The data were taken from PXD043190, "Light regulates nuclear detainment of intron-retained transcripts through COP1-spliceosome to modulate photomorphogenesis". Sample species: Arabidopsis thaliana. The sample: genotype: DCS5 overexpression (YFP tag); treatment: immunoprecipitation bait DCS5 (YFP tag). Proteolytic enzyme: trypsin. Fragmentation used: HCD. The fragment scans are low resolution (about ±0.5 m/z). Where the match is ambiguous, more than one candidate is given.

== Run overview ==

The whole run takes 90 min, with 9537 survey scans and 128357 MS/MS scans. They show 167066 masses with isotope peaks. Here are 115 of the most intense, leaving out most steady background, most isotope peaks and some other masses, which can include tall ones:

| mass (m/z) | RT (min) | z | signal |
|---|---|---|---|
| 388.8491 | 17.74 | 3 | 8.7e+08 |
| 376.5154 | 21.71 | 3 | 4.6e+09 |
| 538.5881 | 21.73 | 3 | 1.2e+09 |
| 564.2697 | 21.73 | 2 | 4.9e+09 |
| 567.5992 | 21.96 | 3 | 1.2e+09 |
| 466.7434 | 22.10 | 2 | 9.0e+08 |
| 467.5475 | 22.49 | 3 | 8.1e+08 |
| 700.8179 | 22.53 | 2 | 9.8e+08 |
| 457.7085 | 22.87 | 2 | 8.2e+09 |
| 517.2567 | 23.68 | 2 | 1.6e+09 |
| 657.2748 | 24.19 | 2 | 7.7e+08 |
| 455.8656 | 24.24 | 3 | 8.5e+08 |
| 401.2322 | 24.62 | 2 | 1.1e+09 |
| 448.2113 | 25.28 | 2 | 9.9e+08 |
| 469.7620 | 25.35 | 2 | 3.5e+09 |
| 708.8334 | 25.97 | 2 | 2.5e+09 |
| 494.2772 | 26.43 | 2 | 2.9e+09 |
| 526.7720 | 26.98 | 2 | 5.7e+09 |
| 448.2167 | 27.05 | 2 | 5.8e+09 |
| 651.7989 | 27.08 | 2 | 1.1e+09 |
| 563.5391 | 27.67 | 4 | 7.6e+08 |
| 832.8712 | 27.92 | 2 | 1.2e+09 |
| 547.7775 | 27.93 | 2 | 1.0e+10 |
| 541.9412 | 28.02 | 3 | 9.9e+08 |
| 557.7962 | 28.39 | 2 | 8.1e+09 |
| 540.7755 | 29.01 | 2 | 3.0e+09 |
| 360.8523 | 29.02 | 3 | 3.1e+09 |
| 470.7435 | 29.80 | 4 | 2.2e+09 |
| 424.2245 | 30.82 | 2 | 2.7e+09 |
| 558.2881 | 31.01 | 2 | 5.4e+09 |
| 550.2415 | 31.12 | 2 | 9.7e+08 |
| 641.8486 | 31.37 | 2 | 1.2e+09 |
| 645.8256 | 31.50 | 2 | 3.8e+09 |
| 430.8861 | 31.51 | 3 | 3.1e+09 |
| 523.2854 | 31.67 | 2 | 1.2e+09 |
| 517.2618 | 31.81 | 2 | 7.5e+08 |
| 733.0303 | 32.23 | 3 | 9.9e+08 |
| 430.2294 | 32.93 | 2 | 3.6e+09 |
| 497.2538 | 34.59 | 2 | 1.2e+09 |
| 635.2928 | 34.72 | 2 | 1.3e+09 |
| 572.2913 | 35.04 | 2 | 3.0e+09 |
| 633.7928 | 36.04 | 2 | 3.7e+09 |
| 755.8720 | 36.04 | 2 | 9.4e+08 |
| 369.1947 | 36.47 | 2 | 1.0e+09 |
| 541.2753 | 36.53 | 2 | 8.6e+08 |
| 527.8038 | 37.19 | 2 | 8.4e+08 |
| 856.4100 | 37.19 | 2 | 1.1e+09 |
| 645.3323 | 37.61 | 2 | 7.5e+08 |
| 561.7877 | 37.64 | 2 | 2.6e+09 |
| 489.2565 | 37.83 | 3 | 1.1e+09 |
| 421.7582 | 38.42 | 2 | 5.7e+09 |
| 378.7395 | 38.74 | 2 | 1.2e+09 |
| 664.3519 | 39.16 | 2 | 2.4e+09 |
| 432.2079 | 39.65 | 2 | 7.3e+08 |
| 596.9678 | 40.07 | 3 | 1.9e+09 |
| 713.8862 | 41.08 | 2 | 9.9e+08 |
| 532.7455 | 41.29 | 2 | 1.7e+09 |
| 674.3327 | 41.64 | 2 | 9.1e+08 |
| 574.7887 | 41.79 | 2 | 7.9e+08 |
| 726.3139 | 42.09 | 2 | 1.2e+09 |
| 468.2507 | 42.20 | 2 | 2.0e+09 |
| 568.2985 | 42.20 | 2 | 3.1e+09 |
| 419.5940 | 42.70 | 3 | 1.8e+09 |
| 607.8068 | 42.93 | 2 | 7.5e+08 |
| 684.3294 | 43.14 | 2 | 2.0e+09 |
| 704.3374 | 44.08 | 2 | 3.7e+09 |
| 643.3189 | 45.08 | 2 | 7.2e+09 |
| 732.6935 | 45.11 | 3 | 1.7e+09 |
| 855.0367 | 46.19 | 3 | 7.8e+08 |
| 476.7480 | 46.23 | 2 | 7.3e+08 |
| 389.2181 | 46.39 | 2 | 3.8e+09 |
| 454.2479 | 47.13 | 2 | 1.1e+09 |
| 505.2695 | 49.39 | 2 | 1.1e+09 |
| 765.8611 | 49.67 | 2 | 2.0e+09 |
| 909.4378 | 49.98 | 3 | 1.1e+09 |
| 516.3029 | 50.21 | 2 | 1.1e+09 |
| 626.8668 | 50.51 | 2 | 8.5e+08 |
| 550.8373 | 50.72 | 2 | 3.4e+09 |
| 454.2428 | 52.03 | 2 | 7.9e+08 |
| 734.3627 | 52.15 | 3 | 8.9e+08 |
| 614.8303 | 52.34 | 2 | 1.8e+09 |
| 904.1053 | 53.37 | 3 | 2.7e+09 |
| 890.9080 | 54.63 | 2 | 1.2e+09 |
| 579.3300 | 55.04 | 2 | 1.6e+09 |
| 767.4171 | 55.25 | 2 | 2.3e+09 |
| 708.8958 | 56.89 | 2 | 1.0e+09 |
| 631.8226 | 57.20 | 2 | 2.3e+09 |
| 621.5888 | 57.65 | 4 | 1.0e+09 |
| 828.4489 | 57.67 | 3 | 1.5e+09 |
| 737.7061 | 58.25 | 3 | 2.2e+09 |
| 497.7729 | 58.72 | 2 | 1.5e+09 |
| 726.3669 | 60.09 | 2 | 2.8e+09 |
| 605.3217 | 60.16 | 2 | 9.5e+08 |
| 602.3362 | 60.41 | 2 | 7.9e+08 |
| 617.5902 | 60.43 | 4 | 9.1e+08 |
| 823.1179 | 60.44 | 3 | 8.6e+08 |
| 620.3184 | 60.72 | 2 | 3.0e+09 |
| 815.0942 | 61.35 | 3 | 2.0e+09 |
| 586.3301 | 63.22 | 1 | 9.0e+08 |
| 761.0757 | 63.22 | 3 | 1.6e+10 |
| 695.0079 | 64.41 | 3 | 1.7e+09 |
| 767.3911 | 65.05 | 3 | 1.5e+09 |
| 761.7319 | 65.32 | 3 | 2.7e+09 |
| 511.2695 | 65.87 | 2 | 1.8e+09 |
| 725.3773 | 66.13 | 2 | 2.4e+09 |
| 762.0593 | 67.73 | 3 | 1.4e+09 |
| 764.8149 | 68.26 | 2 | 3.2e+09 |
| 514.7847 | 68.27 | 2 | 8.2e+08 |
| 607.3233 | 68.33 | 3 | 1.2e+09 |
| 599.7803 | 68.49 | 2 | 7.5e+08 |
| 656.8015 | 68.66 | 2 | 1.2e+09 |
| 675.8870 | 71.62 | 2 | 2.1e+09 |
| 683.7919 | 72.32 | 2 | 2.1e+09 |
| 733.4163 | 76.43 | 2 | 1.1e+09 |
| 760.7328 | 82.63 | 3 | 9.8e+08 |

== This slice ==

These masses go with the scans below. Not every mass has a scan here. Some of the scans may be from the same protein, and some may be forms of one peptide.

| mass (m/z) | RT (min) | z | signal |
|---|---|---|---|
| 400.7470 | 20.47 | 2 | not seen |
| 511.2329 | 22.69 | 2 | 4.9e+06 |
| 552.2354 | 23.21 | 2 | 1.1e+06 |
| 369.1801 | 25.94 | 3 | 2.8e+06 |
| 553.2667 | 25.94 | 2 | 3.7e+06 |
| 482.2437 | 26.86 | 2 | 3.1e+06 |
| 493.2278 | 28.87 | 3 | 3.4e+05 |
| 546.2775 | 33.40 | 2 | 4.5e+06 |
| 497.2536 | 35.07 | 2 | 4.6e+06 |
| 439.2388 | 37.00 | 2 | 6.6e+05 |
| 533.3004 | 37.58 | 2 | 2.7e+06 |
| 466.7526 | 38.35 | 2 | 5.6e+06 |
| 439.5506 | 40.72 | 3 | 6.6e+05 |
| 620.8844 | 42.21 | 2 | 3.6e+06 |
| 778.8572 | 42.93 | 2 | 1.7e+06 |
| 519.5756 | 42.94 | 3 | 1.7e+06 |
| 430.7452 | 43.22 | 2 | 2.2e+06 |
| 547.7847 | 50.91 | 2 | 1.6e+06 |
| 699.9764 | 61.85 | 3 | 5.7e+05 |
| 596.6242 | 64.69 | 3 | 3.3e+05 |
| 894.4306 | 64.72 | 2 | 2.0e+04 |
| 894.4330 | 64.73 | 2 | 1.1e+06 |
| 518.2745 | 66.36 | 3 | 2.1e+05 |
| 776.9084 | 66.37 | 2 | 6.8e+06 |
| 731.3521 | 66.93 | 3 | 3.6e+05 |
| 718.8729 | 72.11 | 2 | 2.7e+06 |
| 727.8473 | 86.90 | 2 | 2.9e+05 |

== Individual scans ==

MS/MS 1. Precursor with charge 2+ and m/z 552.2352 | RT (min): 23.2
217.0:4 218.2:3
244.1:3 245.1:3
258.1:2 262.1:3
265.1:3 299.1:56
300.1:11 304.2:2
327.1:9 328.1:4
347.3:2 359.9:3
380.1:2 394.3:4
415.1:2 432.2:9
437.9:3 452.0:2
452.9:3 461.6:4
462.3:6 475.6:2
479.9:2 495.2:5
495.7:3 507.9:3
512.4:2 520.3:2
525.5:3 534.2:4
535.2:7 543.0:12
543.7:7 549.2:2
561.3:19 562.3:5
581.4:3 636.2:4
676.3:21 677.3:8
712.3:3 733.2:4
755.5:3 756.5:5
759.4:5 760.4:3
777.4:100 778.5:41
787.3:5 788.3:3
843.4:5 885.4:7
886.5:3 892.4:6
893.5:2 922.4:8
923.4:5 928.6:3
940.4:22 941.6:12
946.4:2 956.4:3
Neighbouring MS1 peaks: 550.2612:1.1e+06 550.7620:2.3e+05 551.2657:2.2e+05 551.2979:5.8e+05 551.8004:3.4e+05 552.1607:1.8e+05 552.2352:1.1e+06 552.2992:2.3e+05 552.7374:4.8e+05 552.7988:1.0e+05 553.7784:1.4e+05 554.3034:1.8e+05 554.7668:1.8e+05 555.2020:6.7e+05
Candidate: YYTDEQER (99%)
Explained peaks:
299.1 a2
304.2 y2
327.1 b2
432.2 y3
561.3 y4
562.3 y4 13C
676.3 y5
677.3 y5 13C
759.4 y6-H2O
760.4 y6-H2O 13C
777.4 y6
778.5 y6 13C
922.4 y7-H2O
940.4 y7
941.6 y7 13C

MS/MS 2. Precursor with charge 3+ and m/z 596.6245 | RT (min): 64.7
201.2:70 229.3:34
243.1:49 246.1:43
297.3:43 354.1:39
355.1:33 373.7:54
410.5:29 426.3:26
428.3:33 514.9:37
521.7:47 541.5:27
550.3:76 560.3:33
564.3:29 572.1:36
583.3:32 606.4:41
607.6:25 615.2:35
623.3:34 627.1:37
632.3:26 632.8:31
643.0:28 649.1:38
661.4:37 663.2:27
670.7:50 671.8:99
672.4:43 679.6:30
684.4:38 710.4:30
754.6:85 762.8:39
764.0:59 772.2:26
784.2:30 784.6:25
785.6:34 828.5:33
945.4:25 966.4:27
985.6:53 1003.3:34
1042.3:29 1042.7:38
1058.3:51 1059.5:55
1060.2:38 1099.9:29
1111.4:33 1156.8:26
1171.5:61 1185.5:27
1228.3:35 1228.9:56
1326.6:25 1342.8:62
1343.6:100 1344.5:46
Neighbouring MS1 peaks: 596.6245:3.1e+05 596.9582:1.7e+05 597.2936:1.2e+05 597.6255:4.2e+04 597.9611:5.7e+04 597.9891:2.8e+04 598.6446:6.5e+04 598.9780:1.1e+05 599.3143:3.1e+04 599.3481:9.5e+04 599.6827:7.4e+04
Candidate: DAGPSMIRDDIGNISIN (99%)
Explained peaks:
246.1 y2
428.3 b5
560.3 y5
615.2 b12^2 or y11^2
663.2 b13-H2O^2 or b13-NH3^2
671.8 b13^2
772.2 b15^2
828.5 b8 or b16^2
1171.5 b11

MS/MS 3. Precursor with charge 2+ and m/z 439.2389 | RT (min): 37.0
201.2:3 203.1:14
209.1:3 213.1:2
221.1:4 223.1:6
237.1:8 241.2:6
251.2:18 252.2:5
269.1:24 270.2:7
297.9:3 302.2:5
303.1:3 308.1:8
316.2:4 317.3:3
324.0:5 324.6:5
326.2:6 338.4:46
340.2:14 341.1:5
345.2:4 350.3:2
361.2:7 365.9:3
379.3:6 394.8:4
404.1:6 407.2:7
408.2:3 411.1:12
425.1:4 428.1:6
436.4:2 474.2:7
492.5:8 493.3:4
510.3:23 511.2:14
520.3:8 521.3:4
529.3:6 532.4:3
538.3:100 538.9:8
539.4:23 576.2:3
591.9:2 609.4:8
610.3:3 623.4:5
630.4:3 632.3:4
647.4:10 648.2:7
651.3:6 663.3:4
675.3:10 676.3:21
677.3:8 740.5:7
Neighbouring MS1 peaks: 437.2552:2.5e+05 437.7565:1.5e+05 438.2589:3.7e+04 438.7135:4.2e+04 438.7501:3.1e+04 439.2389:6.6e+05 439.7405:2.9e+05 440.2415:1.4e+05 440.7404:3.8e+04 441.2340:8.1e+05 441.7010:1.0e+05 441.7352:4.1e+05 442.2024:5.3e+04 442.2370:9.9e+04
Candidate: HMGIVHLA (98%)
Explained peaks:
203.1 y2
241.2 a2
251.2 b2-H2O
269.1 b2
308.1 b3-H2O
326.2 b3
338.4 b6^2
340.2 y3
520.3 b5-H2O
521.3 b5-H2O 13C
538.3 b5
609.4 y6
610.3 y6 13C
675.3 b6
740.5 y7

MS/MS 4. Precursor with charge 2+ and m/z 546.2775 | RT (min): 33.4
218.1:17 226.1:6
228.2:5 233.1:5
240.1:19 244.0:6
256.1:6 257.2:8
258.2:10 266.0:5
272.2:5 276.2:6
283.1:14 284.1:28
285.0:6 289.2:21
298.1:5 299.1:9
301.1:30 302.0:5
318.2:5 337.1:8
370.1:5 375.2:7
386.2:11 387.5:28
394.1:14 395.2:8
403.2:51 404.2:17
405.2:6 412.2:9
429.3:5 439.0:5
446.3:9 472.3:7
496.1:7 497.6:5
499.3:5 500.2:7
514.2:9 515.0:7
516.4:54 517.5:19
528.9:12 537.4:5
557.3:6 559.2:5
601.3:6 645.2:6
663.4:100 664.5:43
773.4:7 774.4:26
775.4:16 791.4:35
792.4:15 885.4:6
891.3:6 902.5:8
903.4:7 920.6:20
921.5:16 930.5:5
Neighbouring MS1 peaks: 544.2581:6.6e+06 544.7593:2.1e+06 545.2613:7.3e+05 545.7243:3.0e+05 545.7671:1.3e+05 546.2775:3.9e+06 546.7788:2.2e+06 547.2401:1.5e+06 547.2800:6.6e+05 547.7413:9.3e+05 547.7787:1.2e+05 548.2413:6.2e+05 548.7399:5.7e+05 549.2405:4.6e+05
Candidate: no peptide assigned

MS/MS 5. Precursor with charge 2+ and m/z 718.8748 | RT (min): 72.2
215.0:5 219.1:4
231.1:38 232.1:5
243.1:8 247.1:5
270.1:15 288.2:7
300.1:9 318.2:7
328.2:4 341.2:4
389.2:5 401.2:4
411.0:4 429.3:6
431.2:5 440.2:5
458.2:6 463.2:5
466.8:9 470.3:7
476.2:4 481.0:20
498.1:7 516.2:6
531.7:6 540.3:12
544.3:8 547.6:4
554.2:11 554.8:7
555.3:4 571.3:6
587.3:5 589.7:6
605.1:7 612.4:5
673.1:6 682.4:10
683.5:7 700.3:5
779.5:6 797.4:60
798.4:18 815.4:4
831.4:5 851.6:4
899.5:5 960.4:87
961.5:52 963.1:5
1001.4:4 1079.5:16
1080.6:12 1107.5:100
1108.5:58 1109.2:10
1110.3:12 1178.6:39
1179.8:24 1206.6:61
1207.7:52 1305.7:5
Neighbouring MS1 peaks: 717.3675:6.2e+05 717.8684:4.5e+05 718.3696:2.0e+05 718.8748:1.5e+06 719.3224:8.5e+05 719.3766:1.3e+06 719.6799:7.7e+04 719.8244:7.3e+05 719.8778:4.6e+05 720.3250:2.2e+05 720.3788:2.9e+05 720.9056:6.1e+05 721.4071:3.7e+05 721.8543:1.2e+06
Candidate: ARELPDDYFVVL (99%)
Explained peaks:
231.1 y2
470.3 b4
481.0 b8^2
554.2 b9^2
682.4 b6
779.5 b7-H2O
797.4 b7
798.4 b7 13C
960.4 b8
961.5 b8 13C
1079.5 a9
1080.6 y9
1107.5 b9
1108.5 b9 13C
1178.6 a10
1206.6 b10
1207.7 b10 13C
1305.7 b11

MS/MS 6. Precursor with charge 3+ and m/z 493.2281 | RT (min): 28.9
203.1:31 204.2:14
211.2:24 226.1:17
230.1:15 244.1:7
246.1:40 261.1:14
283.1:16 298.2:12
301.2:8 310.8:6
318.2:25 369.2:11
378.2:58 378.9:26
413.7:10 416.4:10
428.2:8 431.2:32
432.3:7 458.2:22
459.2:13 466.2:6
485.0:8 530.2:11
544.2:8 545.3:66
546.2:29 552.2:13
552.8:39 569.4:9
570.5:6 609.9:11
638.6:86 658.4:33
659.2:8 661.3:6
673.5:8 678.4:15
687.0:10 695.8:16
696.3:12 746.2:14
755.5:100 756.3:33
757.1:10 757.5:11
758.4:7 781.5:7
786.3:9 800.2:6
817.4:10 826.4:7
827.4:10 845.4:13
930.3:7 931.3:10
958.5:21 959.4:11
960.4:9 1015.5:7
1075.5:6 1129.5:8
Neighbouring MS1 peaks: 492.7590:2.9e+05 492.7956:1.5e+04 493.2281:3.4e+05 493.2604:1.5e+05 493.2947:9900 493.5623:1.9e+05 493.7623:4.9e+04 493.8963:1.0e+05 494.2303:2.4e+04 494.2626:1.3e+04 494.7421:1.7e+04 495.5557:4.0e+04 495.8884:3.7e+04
Candidate: SDGDGDRNMVLGNK (99%)
Explained peaks:
203.1 b2
244.1 y2-NH3
261.1 y2
301.2 y3-NH3
318.2 y3
431.2 y4
552.2 y10^2
638.6 y12^2
661.3 y6
687.0 y13-H2O^2
695.8 y13^2
817.4 b8
930.3 b9-H2O

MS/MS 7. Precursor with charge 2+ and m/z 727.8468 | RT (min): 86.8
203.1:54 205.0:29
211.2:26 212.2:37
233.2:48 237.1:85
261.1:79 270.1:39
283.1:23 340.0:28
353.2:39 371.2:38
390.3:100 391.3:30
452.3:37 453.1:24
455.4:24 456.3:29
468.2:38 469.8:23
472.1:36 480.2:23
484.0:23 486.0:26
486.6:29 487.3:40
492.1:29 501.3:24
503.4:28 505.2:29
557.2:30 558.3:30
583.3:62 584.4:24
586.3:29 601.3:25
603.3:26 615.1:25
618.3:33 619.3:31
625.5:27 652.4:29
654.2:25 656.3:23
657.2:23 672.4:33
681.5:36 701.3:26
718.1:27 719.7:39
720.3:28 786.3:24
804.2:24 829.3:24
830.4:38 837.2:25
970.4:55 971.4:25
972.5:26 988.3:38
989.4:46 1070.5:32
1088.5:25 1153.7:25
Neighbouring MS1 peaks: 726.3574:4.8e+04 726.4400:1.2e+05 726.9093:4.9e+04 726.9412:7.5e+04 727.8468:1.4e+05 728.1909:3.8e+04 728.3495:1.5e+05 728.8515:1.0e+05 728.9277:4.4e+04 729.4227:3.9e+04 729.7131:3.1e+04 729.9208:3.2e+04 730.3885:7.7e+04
Candidate: LFEIDPDGTVMAF (99%)
Explained peaks:
233.2 a2
237.1 y2
261.1 b2
390.3 b3
391.3 b3 13C
503.4 b4
618.3 b5
830.4 b7
970.4 b9-H2O
971.4 b9-H2O 13C
988.3 b9

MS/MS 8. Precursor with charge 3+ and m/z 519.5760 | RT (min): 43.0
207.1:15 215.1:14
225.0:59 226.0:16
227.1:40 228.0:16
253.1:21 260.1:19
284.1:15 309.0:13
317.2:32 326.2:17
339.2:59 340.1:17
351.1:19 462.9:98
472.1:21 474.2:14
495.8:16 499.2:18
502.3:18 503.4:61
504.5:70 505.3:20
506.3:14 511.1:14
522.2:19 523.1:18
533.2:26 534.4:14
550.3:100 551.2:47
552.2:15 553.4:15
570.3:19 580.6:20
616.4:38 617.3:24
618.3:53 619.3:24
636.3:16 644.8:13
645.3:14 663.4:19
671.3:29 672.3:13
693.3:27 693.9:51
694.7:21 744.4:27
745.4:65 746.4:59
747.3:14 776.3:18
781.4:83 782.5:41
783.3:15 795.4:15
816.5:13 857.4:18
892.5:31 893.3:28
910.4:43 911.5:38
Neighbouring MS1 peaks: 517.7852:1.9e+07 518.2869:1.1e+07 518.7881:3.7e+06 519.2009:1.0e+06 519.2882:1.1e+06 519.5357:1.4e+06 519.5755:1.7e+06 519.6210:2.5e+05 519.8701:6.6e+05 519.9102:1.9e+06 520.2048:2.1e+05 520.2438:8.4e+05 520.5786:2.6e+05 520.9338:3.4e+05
Candidate: SHNPGGPEYDWGIK (99%)
Explained peaks:
207.1 b2-H2O
225.0 b2
260.1 y2
317.2 y3
339.2 b3
503.4 y4
504.5 y8^2
522.2 a6
533.2 b6-NH3 or y9^2
550.3 b6
551.2 b6 13C
618.3 y5
619.3 y5 13C
776.3 b8
781.4 y6
782.5 y6 13C
910.4 y7

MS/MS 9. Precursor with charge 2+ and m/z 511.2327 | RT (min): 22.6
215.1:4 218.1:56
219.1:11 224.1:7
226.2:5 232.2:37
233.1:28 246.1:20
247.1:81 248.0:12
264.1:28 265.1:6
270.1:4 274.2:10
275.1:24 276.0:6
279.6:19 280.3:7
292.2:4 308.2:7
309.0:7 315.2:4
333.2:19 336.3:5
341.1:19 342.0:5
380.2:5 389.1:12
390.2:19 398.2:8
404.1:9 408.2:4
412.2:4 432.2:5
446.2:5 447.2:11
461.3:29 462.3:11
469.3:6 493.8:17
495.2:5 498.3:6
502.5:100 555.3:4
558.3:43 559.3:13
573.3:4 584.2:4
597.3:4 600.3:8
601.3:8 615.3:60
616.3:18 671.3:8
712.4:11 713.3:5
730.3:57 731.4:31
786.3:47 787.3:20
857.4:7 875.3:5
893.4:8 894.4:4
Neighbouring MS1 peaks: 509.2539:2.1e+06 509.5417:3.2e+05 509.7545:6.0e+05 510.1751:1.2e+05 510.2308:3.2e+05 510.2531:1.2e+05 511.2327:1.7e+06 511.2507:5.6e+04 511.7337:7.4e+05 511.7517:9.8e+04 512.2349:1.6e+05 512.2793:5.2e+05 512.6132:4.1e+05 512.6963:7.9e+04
Candidate: QYDGPGADAK (99%)
Explained peaks:
218.1 y2
264.1 a2
274.2 b2-H2O
275.1 b2-NH3
279.6 y6^2
292.2 b2
308.2 y7^2
315.2 y3-H2O
333.2 y3
389.1 b3-H2O
390.2 b3-NH3
404.1 y4
446.2 b4-H2O
447.2 b4-NH3 or y9^2
461.3 y5
462.3 y5 13C
502.5 p-H2O^2
558.3 y6
559.3 y6 13C
597.3 y7-H2O
600.3 b6-H2O
601.3 b6-NH3
615.3 y7
616.3 y7 13C
671.3 b7-H2O
712.4 y8-H2O
730.3 y8
731.4 y8 13C
786.3 b8-H2O
857.4 b9-H2O
875.3 b9
893.4 y9
894.4 y9 13C

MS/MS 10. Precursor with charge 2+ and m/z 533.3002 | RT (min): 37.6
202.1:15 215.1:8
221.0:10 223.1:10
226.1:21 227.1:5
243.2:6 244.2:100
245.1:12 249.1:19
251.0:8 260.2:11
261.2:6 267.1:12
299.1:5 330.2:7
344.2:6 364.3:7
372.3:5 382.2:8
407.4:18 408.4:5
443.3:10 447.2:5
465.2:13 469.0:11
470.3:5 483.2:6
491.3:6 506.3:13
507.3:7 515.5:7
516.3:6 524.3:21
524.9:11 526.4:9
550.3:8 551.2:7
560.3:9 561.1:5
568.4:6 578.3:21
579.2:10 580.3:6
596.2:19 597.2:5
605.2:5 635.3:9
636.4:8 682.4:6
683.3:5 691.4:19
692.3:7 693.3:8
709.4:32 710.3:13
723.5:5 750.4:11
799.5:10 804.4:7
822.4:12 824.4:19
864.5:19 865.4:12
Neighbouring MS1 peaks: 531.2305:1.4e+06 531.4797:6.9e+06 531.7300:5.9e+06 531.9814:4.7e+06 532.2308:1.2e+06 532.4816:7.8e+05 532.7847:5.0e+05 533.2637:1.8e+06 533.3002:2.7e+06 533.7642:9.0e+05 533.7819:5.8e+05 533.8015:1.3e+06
Candidate: EHDTILIPK (99%)
Explained peaks:
226.1 y2-H2O
244.2 y2
249.1 b2-H2O
267.1 b2
364.3 b3-H2O
382.2 b3
465.2 b4-H2O
469.0 y8^2
470.3 y4
483.2 b4
524.3 p-H2O^2
578.3 b5-H2O
579.2 b5-H2O 13C
596.2 b5
597.2 b5 13C
691.4 b6-H2O
692.3 b6-H2O 13C
709.4 b6
710.3 b6 13C
799.5 y7
804.4 b7-H2O
822.4 b7

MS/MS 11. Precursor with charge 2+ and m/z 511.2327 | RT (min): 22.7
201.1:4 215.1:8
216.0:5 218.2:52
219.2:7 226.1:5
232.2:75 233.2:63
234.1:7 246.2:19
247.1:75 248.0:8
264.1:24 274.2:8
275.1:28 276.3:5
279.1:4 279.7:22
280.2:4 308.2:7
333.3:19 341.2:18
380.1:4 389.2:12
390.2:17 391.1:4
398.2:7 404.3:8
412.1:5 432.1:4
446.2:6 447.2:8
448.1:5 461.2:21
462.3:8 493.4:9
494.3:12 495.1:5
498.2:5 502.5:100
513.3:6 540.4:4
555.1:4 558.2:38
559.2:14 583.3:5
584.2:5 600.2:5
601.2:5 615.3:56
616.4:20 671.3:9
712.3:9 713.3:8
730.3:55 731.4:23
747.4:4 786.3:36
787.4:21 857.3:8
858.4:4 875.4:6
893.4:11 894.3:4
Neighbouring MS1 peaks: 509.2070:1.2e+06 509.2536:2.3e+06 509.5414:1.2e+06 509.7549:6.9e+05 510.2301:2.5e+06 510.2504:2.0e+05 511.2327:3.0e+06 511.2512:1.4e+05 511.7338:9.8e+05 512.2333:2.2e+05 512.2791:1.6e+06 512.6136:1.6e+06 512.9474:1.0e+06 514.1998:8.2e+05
The same precursor as scan 9 and at about the same time. Recurring here: scan 9's y4, y5, y6, y6^2, y7, y7^2, y8 and y9.
Candidate: QYDGPGADAK (99%)
Explained peaks:
201.1 y2-NH3
218.2 y2
264.1 a2
274.2 b2-H2O
275.1 b2-NH3
279.7 y6^2
308.2 y7^2
333.3 y3
389.2 b3-H2O
390.2 b3-NH3
391.1 b3-NH3 13C
404.3 y4
446.2 b4-H2O
461.2 y5
462.3 y5 13C
502.5 p-H2O^2
540.4 y6-H2O
558.2 y6
559.2 y6 13C
600.2 b6-H2O
615.3 y7
616.4 y7 13C
671.3 b7-H2O
712.3 y8-H2O
730.3 y8
731.4 y8 13C
786.3 b8-H2O
787.4 b8-H2O 13C
857.3 b9-H2O
893.4 y9
894.3 y9 13C

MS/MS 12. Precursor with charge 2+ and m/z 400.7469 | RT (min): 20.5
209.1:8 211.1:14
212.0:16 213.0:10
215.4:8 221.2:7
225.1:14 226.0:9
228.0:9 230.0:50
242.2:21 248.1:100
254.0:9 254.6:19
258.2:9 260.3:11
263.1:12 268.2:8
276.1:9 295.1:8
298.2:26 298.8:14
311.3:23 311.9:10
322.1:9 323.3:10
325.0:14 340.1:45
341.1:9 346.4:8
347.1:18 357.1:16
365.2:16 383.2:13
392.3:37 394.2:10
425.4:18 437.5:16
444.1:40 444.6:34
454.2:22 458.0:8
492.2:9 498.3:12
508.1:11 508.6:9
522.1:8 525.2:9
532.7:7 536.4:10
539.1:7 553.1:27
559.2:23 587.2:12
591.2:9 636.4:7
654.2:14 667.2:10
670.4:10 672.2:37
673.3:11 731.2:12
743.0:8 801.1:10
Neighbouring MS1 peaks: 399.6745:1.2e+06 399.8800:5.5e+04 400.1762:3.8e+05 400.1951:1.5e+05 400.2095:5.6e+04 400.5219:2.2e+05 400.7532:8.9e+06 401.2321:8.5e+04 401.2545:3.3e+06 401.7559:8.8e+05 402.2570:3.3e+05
Candidate: KLDPVTK (98%)
Explained peaks:
225.1 b2-NH3
230.0 y2-H2O
242.2 b2
248.1 y2
340.1 b3-NH3
347.1 y3
357.1 b3
444.1 y4
454.2 b4
559.2 y5
636.4 b6-H2O
672.2 y6
673.3 y6 13C

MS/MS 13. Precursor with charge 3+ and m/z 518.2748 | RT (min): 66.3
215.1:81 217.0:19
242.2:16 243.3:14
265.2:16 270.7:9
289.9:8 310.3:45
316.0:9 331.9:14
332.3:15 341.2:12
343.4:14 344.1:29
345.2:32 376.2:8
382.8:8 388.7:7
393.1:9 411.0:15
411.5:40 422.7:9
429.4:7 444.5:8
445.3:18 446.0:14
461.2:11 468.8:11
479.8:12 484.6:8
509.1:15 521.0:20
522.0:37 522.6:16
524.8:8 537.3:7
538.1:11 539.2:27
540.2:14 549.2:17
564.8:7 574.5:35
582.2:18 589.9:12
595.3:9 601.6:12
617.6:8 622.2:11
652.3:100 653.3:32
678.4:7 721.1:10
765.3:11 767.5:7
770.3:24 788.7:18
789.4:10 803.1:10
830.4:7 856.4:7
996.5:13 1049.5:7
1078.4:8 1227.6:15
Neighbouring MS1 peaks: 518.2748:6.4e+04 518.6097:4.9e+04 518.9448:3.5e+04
Candidate: TLEITDDILQTYK (95%)
Explained peaks:
215.1 b2
310.3 y2
344.1 b3
393.1 y3-H2O
411.5 y3
539.2 y4
549.2 y9^2
622.2 b11^2
652.3 y5
653.3 y5 13C
765.3 y6
770.3 b7-H2O
996.5 b9-H2O

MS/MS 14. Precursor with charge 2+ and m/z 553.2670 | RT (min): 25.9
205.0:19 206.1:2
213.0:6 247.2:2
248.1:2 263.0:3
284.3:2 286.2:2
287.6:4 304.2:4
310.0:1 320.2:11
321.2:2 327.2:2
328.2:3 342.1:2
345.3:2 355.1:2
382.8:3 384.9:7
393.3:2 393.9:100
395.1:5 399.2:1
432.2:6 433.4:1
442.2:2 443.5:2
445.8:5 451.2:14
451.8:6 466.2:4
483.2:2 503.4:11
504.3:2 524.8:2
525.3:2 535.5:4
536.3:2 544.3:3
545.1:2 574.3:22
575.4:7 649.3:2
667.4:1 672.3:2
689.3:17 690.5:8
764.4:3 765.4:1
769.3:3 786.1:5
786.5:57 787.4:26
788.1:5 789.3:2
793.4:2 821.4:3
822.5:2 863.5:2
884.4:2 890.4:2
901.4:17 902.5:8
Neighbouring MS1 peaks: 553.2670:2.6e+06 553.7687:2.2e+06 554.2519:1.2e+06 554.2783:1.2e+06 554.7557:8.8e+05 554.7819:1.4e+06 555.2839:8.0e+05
Candidate: GFDPDAAKER (99%)
Explained peaks:
205.0 b2
287.6 y5^2
304.2 y2
320.2 b3
345.3 y6^2
393.9 y7^2
432.2 y3
451.2 y8^2
503.4 y4
504.3 y4 13C
524.8 y9^2
544.3 p-H2O^2
574.3 y5
575.4 y5 13C
689.3 y6
690.5 y6 13C
769.3 y7-NH3
786.5 y7
787.4 y7 13C
901.4 y8
902.5 y8 13C

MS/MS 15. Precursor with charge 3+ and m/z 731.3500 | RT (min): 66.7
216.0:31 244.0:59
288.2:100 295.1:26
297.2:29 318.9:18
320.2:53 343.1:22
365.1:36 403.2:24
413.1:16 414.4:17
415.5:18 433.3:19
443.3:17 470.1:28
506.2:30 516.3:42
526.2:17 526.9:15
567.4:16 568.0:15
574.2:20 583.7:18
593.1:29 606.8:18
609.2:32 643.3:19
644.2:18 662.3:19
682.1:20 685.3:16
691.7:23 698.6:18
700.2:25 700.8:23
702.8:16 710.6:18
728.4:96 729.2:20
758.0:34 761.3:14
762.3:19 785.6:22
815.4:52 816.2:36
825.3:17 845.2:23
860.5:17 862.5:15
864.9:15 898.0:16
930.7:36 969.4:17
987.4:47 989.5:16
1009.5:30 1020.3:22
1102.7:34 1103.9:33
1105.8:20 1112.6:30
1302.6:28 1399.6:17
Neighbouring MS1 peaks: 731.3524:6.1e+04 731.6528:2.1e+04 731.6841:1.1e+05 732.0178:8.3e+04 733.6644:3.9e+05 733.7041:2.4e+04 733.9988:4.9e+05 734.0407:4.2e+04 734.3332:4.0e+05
Candidate: GGEVYSSLPSLDGDSPDLDIR (99%)
Explained peaks:
216.0 a3
244.0 b3
288.2 y2
343.1 b4
403.2 y3
506.2 b5
516.3 y4
593.1 b6
662.3 b7-H2O
700.2 y13^2
728.4 y6
729.2 y6 13C
815.4 y7
969.4 y9-H2O
987.4 y9
1009.5 b20^2
1302.6 y12
1399.6 y13

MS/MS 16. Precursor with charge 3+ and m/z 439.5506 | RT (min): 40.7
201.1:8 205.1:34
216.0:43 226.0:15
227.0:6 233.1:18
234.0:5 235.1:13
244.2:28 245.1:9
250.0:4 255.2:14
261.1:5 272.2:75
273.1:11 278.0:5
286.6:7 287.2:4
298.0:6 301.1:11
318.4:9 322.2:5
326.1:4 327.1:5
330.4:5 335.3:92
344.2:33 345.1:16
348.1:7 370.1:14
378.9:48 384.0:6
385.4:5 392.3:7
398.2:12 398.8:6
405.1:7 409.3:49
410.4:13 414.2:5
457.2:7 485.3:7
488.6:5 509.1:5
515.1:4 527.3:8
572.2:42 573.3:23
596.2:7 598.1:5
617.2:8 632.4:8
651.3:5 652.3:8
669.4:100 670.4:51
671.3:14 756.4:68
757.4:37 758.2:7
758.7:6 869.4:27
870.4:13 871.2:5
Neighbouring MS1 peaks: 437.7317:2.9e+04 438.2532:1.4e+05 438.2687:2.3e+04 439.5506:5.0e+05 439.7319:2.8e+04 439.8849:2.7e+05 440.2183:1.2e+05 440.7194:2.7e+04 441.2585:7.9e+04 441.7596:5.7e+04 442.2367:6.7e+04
Candidate: NEGFLSPYHPR (99%)
Explained peaks:
205.1 y3^2
216.0 a2
226.0 b2-H2O
244.2 b2
255.2 y2-NH3
272.2 y2
301.1 b3
335.3 y5^2
378.9 y6^2
409.3 y3
410.4 y3 13C
572.2 y4
652.3 y5-NH3
669.4 y5
670.4 y5 13C
756.4 y6
757.4 y6 13C
869.4 y7
870.4 y7 13C

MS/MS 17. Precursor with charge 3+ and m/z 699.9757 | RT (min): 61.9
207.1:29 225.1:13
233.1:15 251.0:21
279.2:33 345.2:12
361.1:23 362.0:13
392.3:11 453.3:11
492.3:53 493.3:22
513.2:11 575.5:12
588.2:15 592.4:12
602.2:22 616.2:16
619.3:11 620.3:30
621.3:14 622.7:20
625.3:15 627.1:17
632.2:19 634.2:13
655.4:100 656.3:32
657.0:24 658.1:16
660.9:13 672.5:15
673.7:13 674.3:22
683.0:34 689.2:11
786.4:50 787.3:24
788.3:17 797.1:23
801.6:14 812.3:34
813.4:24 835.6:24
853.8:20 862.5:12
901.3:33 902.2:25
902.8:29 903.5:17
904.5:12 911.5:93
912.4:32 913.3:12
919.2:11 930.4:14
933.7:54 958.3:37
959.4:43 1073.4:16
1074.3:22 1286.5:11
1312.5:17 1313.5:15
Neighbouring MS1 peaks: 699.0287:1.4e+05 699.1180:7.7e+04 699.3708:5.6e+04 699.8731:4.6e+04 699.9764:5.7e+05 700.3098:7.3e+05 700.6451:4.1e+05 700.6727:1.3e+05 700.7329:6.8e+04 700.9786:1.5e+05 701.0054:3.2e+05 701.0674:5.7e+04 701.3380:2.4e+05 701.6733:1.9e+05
Candidate: YDISHPVVNDGDMYMWR (99%)
Explained peaks:
251.0 a2
279.2 b2
361.1 y2
392.3 b3
492.3 y3
493.3 y3 13C
513.2 b9^2
616.2 b5
655.4 y4
656.3 y4 13C
786.4 y5
787.3 y5 13C
812.3 b7
853.8 y14^2
901.3 y6
911.5 b8
912.4 b8 13C
958.3 y7
1073.4 y8
1286.5 y10
1312.5 b12
1313.5 b12 13C

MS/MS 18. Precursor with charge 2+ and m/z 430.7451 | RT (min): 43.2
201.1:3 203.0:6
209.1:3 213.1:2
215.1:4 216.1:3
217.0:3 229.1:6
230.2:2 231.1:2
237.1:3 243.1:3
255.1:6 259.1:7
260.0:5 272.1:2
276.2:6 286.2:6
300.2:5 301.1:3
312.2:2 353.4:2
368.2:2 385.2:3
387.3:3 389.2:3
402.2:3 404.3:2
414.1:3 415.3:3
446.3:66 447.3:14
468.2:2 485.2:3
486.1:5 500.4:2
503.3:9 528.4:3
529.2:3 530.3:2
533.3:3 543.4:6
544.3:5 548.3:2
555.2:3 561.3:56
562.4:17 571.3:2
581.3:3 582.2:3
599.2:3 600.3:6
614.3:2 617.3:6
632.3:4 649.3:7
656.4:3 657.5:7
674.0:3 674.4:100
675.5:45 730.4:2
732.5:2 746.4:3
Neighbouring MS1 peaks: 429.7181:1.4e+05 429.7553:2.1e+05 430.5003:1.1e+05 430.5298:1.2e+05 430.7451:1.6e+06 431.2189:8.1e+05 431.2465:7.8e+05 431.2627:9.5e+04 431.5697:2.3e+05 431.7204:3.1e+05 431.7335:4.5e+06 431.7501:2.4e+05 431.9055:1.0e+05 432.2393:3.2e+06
Candidate: SVLDGITR (99%)
Explained peaks:
276.2 y2
300.2 b3
389.2 y3
415.3 b4
446.3 y4
447.3 y4 13C
561.3 y5
562.4 y5 13C
656.4 y6-H2O
674.4 y6
675.5 y6 13C

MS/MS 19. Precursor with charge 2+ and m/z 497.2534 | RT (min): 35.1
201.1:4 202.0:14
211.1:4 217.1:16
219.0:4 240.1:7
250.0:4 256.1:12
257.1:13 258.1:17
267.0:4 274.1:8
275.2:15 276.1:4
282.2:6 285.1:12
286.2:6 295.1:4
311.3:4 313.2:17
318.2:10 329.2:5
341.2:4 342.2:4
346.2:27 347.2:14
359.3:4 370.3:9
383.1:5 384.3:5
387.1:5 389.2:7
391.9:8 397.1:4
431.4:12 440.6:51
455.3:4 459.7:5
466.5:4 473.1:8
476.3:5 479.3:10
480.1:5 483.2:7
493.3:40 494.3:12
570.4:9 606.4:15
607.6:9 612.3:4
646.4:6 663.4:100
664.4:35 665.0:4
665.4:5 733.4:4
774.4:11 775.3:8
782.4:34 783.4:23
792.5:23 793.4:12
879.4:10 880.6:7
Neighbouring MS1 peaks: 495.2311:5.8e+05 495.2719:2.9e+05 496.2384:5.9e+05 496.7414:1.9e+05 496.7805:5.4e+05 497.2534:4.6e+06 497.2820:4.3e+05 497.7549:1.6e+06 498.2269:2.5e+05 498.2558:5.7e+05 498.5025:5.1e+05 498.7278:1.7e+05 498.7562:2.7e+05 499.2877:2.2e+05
Candidate: GGSEGLFAQK (99%)
Explained peaks:
202.0 b3
257.1 y2-H2O
258.1 y2-NH3
275.2 y2
313.2 b4-H2O
329.2 y3-NH3
346.2 y3
431.4 y8-H2O^2
440.6 y8^2
476.3 y4-NH3
483.2 b6-H2O
493.3 y4
494.3 y4 13C
606.4 y5
646.4 y6-NH3
663.4 y6
664.4 y6 13C
792.5 y7
793.4 y7 13C
879.4 y8
880.6 y8 13C

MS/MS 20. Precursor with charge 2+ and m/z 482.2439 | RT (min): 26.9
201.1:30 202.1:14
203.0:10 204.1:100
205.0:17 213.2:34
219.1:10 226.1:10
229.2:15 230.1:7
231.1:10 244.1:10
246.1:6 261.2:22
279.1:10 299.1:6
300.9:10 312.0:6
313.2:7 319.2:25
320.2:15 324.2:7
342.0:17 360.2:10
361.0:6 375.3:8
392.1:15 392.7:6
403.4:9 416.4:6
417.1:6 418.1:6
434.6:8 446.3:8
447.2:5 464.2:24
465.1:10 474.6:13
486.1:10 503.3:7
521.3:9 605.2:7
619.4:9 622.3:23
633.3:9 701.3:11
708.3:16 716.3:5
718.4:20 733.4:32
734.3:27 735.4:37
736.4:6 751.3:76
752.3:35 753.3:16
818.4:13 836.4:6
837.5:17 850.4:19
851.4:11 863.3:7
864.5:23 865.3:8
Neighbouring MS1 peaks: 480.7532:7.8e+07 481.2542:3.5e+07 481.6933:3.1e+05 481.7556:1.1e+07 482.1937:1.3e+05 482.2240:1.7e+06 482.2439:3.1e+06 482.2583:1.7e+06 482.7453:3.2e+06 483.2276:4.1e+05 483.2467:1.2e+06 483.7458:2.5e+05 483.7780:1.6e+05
Candidate: LVETEMNK (99%)
Explained peaks:
213.2 b2
244.1 y2-NH3
261.2 y2
324.2 b3-H2O
392.1 y3
503.3 y4-H2O
521.3 y4
605.2 y5-NH3
622.3 y5
751.3 y6
752.3 y6 13C
850.4 y7
851.4 y7 13C

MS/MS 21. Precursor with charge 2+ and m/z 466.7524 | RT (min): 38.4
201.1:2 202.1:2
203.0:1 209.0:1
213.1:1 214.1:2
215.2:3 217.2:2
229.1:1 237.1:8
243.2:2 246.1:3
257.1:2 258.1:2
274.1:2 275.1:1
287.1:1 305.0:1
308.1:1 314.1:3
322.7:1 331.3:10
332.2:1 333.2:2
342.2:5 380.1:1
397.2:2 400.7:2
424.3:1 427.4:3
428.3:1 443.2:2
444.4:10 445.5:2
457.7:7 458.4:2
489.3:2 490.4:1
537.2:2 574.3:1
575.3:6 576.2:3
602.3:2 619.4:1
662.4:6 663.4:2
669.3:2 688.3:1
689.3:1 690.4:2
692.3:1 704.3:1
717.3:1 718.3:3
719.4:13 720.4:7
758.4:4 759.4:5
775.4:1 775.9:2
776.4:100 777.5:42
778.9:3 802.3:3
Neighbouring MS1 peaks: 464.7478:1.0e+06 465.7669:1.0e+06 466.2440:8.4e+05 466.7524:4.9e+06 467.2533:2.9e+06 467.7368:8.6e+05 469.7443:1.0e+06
Candidate: GVGGSMIGVR (99%)
Explained peaks:
214.1 b3
243.2 a4
314.1 y3-NH3
331.3 y3
427.4 y4-NH3
444.4 y4
445.5 y4 13C
457.7 p-H2O^2
575.3 y5
576.2 y5 13C
662.4 y6
663.4 y6 13C
719.4 y7
720.4 y7 13C
759.4 y8-NH3
776.4 y8
777.5 y8 13C

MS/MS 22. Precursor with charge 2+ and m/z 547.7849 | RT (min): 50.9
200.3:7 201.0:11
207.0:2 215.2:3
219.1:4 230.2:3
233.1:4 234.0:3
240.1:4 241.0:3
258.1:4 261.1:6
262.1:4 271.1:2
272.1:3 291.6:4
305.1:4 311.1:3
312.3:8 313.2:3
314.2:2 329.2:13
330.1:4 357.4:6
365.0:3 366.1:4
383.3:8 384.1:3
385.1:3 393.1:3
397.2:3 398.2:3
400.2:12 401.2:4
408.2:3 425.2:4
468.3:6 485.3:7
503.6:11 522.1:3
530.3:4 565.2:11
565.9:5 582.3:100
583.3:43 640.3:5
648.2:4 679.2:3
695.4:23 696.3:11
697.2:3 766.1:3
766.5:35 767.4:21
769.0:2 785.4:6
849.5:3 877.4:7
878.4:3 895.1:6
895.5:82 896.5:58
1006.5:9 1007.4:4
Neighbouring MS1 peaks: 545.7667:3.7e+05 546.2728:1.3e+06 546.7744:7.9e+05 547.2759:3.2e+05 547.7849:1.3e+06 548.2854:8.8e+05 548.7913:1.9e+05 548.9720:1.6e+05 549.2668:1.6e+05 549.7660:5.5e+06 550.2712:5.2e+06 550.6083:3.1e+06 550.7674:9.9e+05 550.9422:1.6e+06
Candidate: AQEAIPYFR (99%)
Explained peaks:
311.1 b3-H2O
329.2 b3
383.3 b4-NH3
384.1 b4-NH3 13C
400.2 b4
401.2 b4 13C
468.3 y3-NH3
485.3 y3
503.6 y8-H2O^2
582.3 y4
583.3 y4 13C
695.4 y5
696.3 y5 13C
766.5 y6
767.4 y6 13C
877.4 y7-H2O
895.5 y7
896.5 y7 13C
1006.5 y8-NH3
1007.4 y8-NH3 13C

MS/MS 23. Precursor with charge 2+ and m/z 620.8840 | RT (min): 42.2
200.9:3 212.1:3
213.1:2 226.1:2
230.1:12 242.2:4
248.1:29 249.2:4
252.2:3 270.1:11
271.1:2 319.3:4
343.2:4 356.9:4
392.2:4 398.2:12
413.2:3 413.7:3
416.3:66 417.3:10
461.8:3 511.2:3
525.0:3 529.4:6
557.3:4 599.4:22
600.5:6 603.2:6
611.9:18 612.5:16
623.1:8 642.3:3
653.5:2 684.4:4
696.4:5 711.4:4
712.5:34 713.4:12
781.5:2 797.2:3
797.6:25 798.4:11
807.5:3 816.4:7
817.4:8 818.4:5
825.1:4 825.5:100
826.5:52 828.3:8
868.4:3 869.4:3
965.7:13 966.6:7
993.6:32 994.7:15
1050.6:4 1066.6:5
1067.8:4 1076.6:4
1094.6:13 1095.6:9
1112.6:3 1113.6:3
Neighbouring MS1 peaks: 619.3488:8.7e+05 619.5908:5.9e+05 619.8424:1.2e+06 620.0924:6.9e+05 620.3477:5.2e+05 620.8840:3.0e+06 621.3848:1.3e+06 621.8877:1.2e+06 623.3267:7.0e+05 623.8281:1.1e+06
Candidate: RIVTEILPATK (99%)
Explained peaks:
230.1 y2-H2O
242.2 a2
248.1 y2
252.2 b2-H2O
270.1 b2
319.3 y3
398.2 y4-H2O
416.3 y4
417.3 y4 13C
511.2 y5-H2O
529.4 y5
599.4 b5
600.5 b5 13C
611.9 p-H2O^2
712.5 b6
713.4 b6 13C
797.6 a7
807.5 b7-H2O
825.5 b7
826.5 b7 13C
965.7 a9
993.6 b9
994.7 b9 13C
1076.6 b10-H2O
1094.6 b10
1095.6 b10 13C

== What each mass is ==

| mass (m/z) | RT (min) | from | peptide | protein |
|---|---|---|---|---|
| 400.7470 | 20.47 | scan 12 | KLDPVTK | SOQ1 (or a close relative) |
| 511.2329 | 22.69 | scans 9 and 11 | QYDGPGADAK | PFP-ALPHA1 (or a close relative) |
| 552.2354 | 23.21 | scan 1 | YYTDEQER | MSR4 |
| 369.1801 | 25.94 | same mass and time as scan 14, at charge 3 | GFDPDAAKER | SOQ1 |
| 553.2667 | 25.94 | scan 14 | GFDPDAAKER | SOQ1 |
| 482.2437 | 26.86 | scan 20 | LVETEMNK | PFP-ALPHA1 (or a close relative) |
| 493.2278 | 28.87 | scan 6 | SDGDGDRNMVLGNK | PGMP |
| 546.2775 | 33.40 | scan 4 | unlabelled | - |
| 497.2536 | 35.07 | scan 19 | GGSEGLFAQK | PFP-ALPHA1 (or a close relative) |
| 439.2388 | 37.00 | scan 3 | HMGIVHLA | NAP1 |
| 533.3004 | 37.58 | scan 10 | EHDTILIPK | Palmitoyl-protein thioesterase 1 (Q93Y57) |
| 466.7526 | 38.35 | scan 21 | GVGGSMIGVR | hypothetical protein (A0A7G2EEC1) |
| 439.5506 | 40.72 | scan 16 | NEGFLSPYHPR | NAP1 |
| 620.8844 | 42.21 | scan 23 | RIVTEILPATK | MSR4 |
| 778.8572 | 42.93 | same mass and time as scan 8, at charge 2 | SHNPGGPEYDWGIK | PGMP |
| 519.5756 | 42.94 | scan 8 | SHNPGGPEYDWGIK | PGMP |
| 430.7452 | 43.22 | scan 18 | SVLDGITR | SOQ1 |
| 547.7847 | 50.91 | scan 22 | AQEAIPYFR | PGMP |
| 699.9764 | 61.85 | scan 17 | YDISHPVVNDGDMYMWR | SOQ1 |
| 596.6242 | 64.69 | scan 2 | DAGPSMIRDDIGNISIN | SOQ1 |
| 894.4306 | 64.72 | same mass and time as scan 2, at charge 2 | DAGPSMIRDDIGNISIN | SOQ1 |
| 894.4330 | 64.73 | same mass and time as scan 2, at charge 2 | DAGPSMIRDDIGNISIN | SOQ1 |
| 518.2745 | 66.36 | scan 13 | TLEITDDILQTYK | PFP-ALPHA1 |
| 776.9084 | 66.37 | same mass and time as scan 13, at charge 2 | TLEITDDILQTYK | PFP-ALPHA1 |
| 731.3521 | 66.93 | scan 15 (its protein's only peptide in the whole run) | GGEVYSSLPSLDGDSPDLDIR | SWI3C (rests on one peptide) |
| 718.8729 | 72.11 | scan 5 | ARELPDDYFVVL | FAB2 |
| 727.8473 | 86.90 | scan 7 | LFEIDPDGTVMAF | FAB2 |

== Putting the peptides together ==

- Scans 1 and 23: 2 peptides of Peptide methionine sulfoxide reductase A4, chloroplastic (MSR4, P54150). These scans cover residues 189-196 and 212-222 of its 258 residues.
- Scans 2, 12, 14, 17 and 18: 5 peptides of Protein SUPPRESSOR OF QUENCHING 1, chloroplastic (SOQ1, Q8VZ10). These scans cover residues 135-144, 271-287, 479-495, 710-717 and 828-834 of its 1055 residues. 1 of the peptides could also come from a close relative.
- Scans 3 and 16: 2 peptides of Protein NAP1 (NAP1, Q5S2C4). These scans cover residues 289-299 and 882-889 of its 1425 residues.
- Scans 5 and 7: 2 peptides of Stearoyl-[acyl-carrier-protein] 9-desaturase 7, chloroplastic (FAB2, O22832). These scans cover residues 125-136 and 281-293 of its 401 residues.
- Scans 6, 8 and 22: 3 peptides of Phosphoglucomutase, chloroplastic (PGMP, Q9SCY0). These scans cover residues 181-194, 345-358 and 374-382 of its 623 residues.
- Scans 9, 11, 13, 19 and 20: 4 peptides of Pyrophosphate--fructose 6-phosphate 1-phosphotransferase subunit alpha 1 (PFP-ALPHA1, Q9SYP2). These scans cover residues 126-148, 402-409 and 544-553 of its 614 residues. 3 of the peptides could also come from a close relative.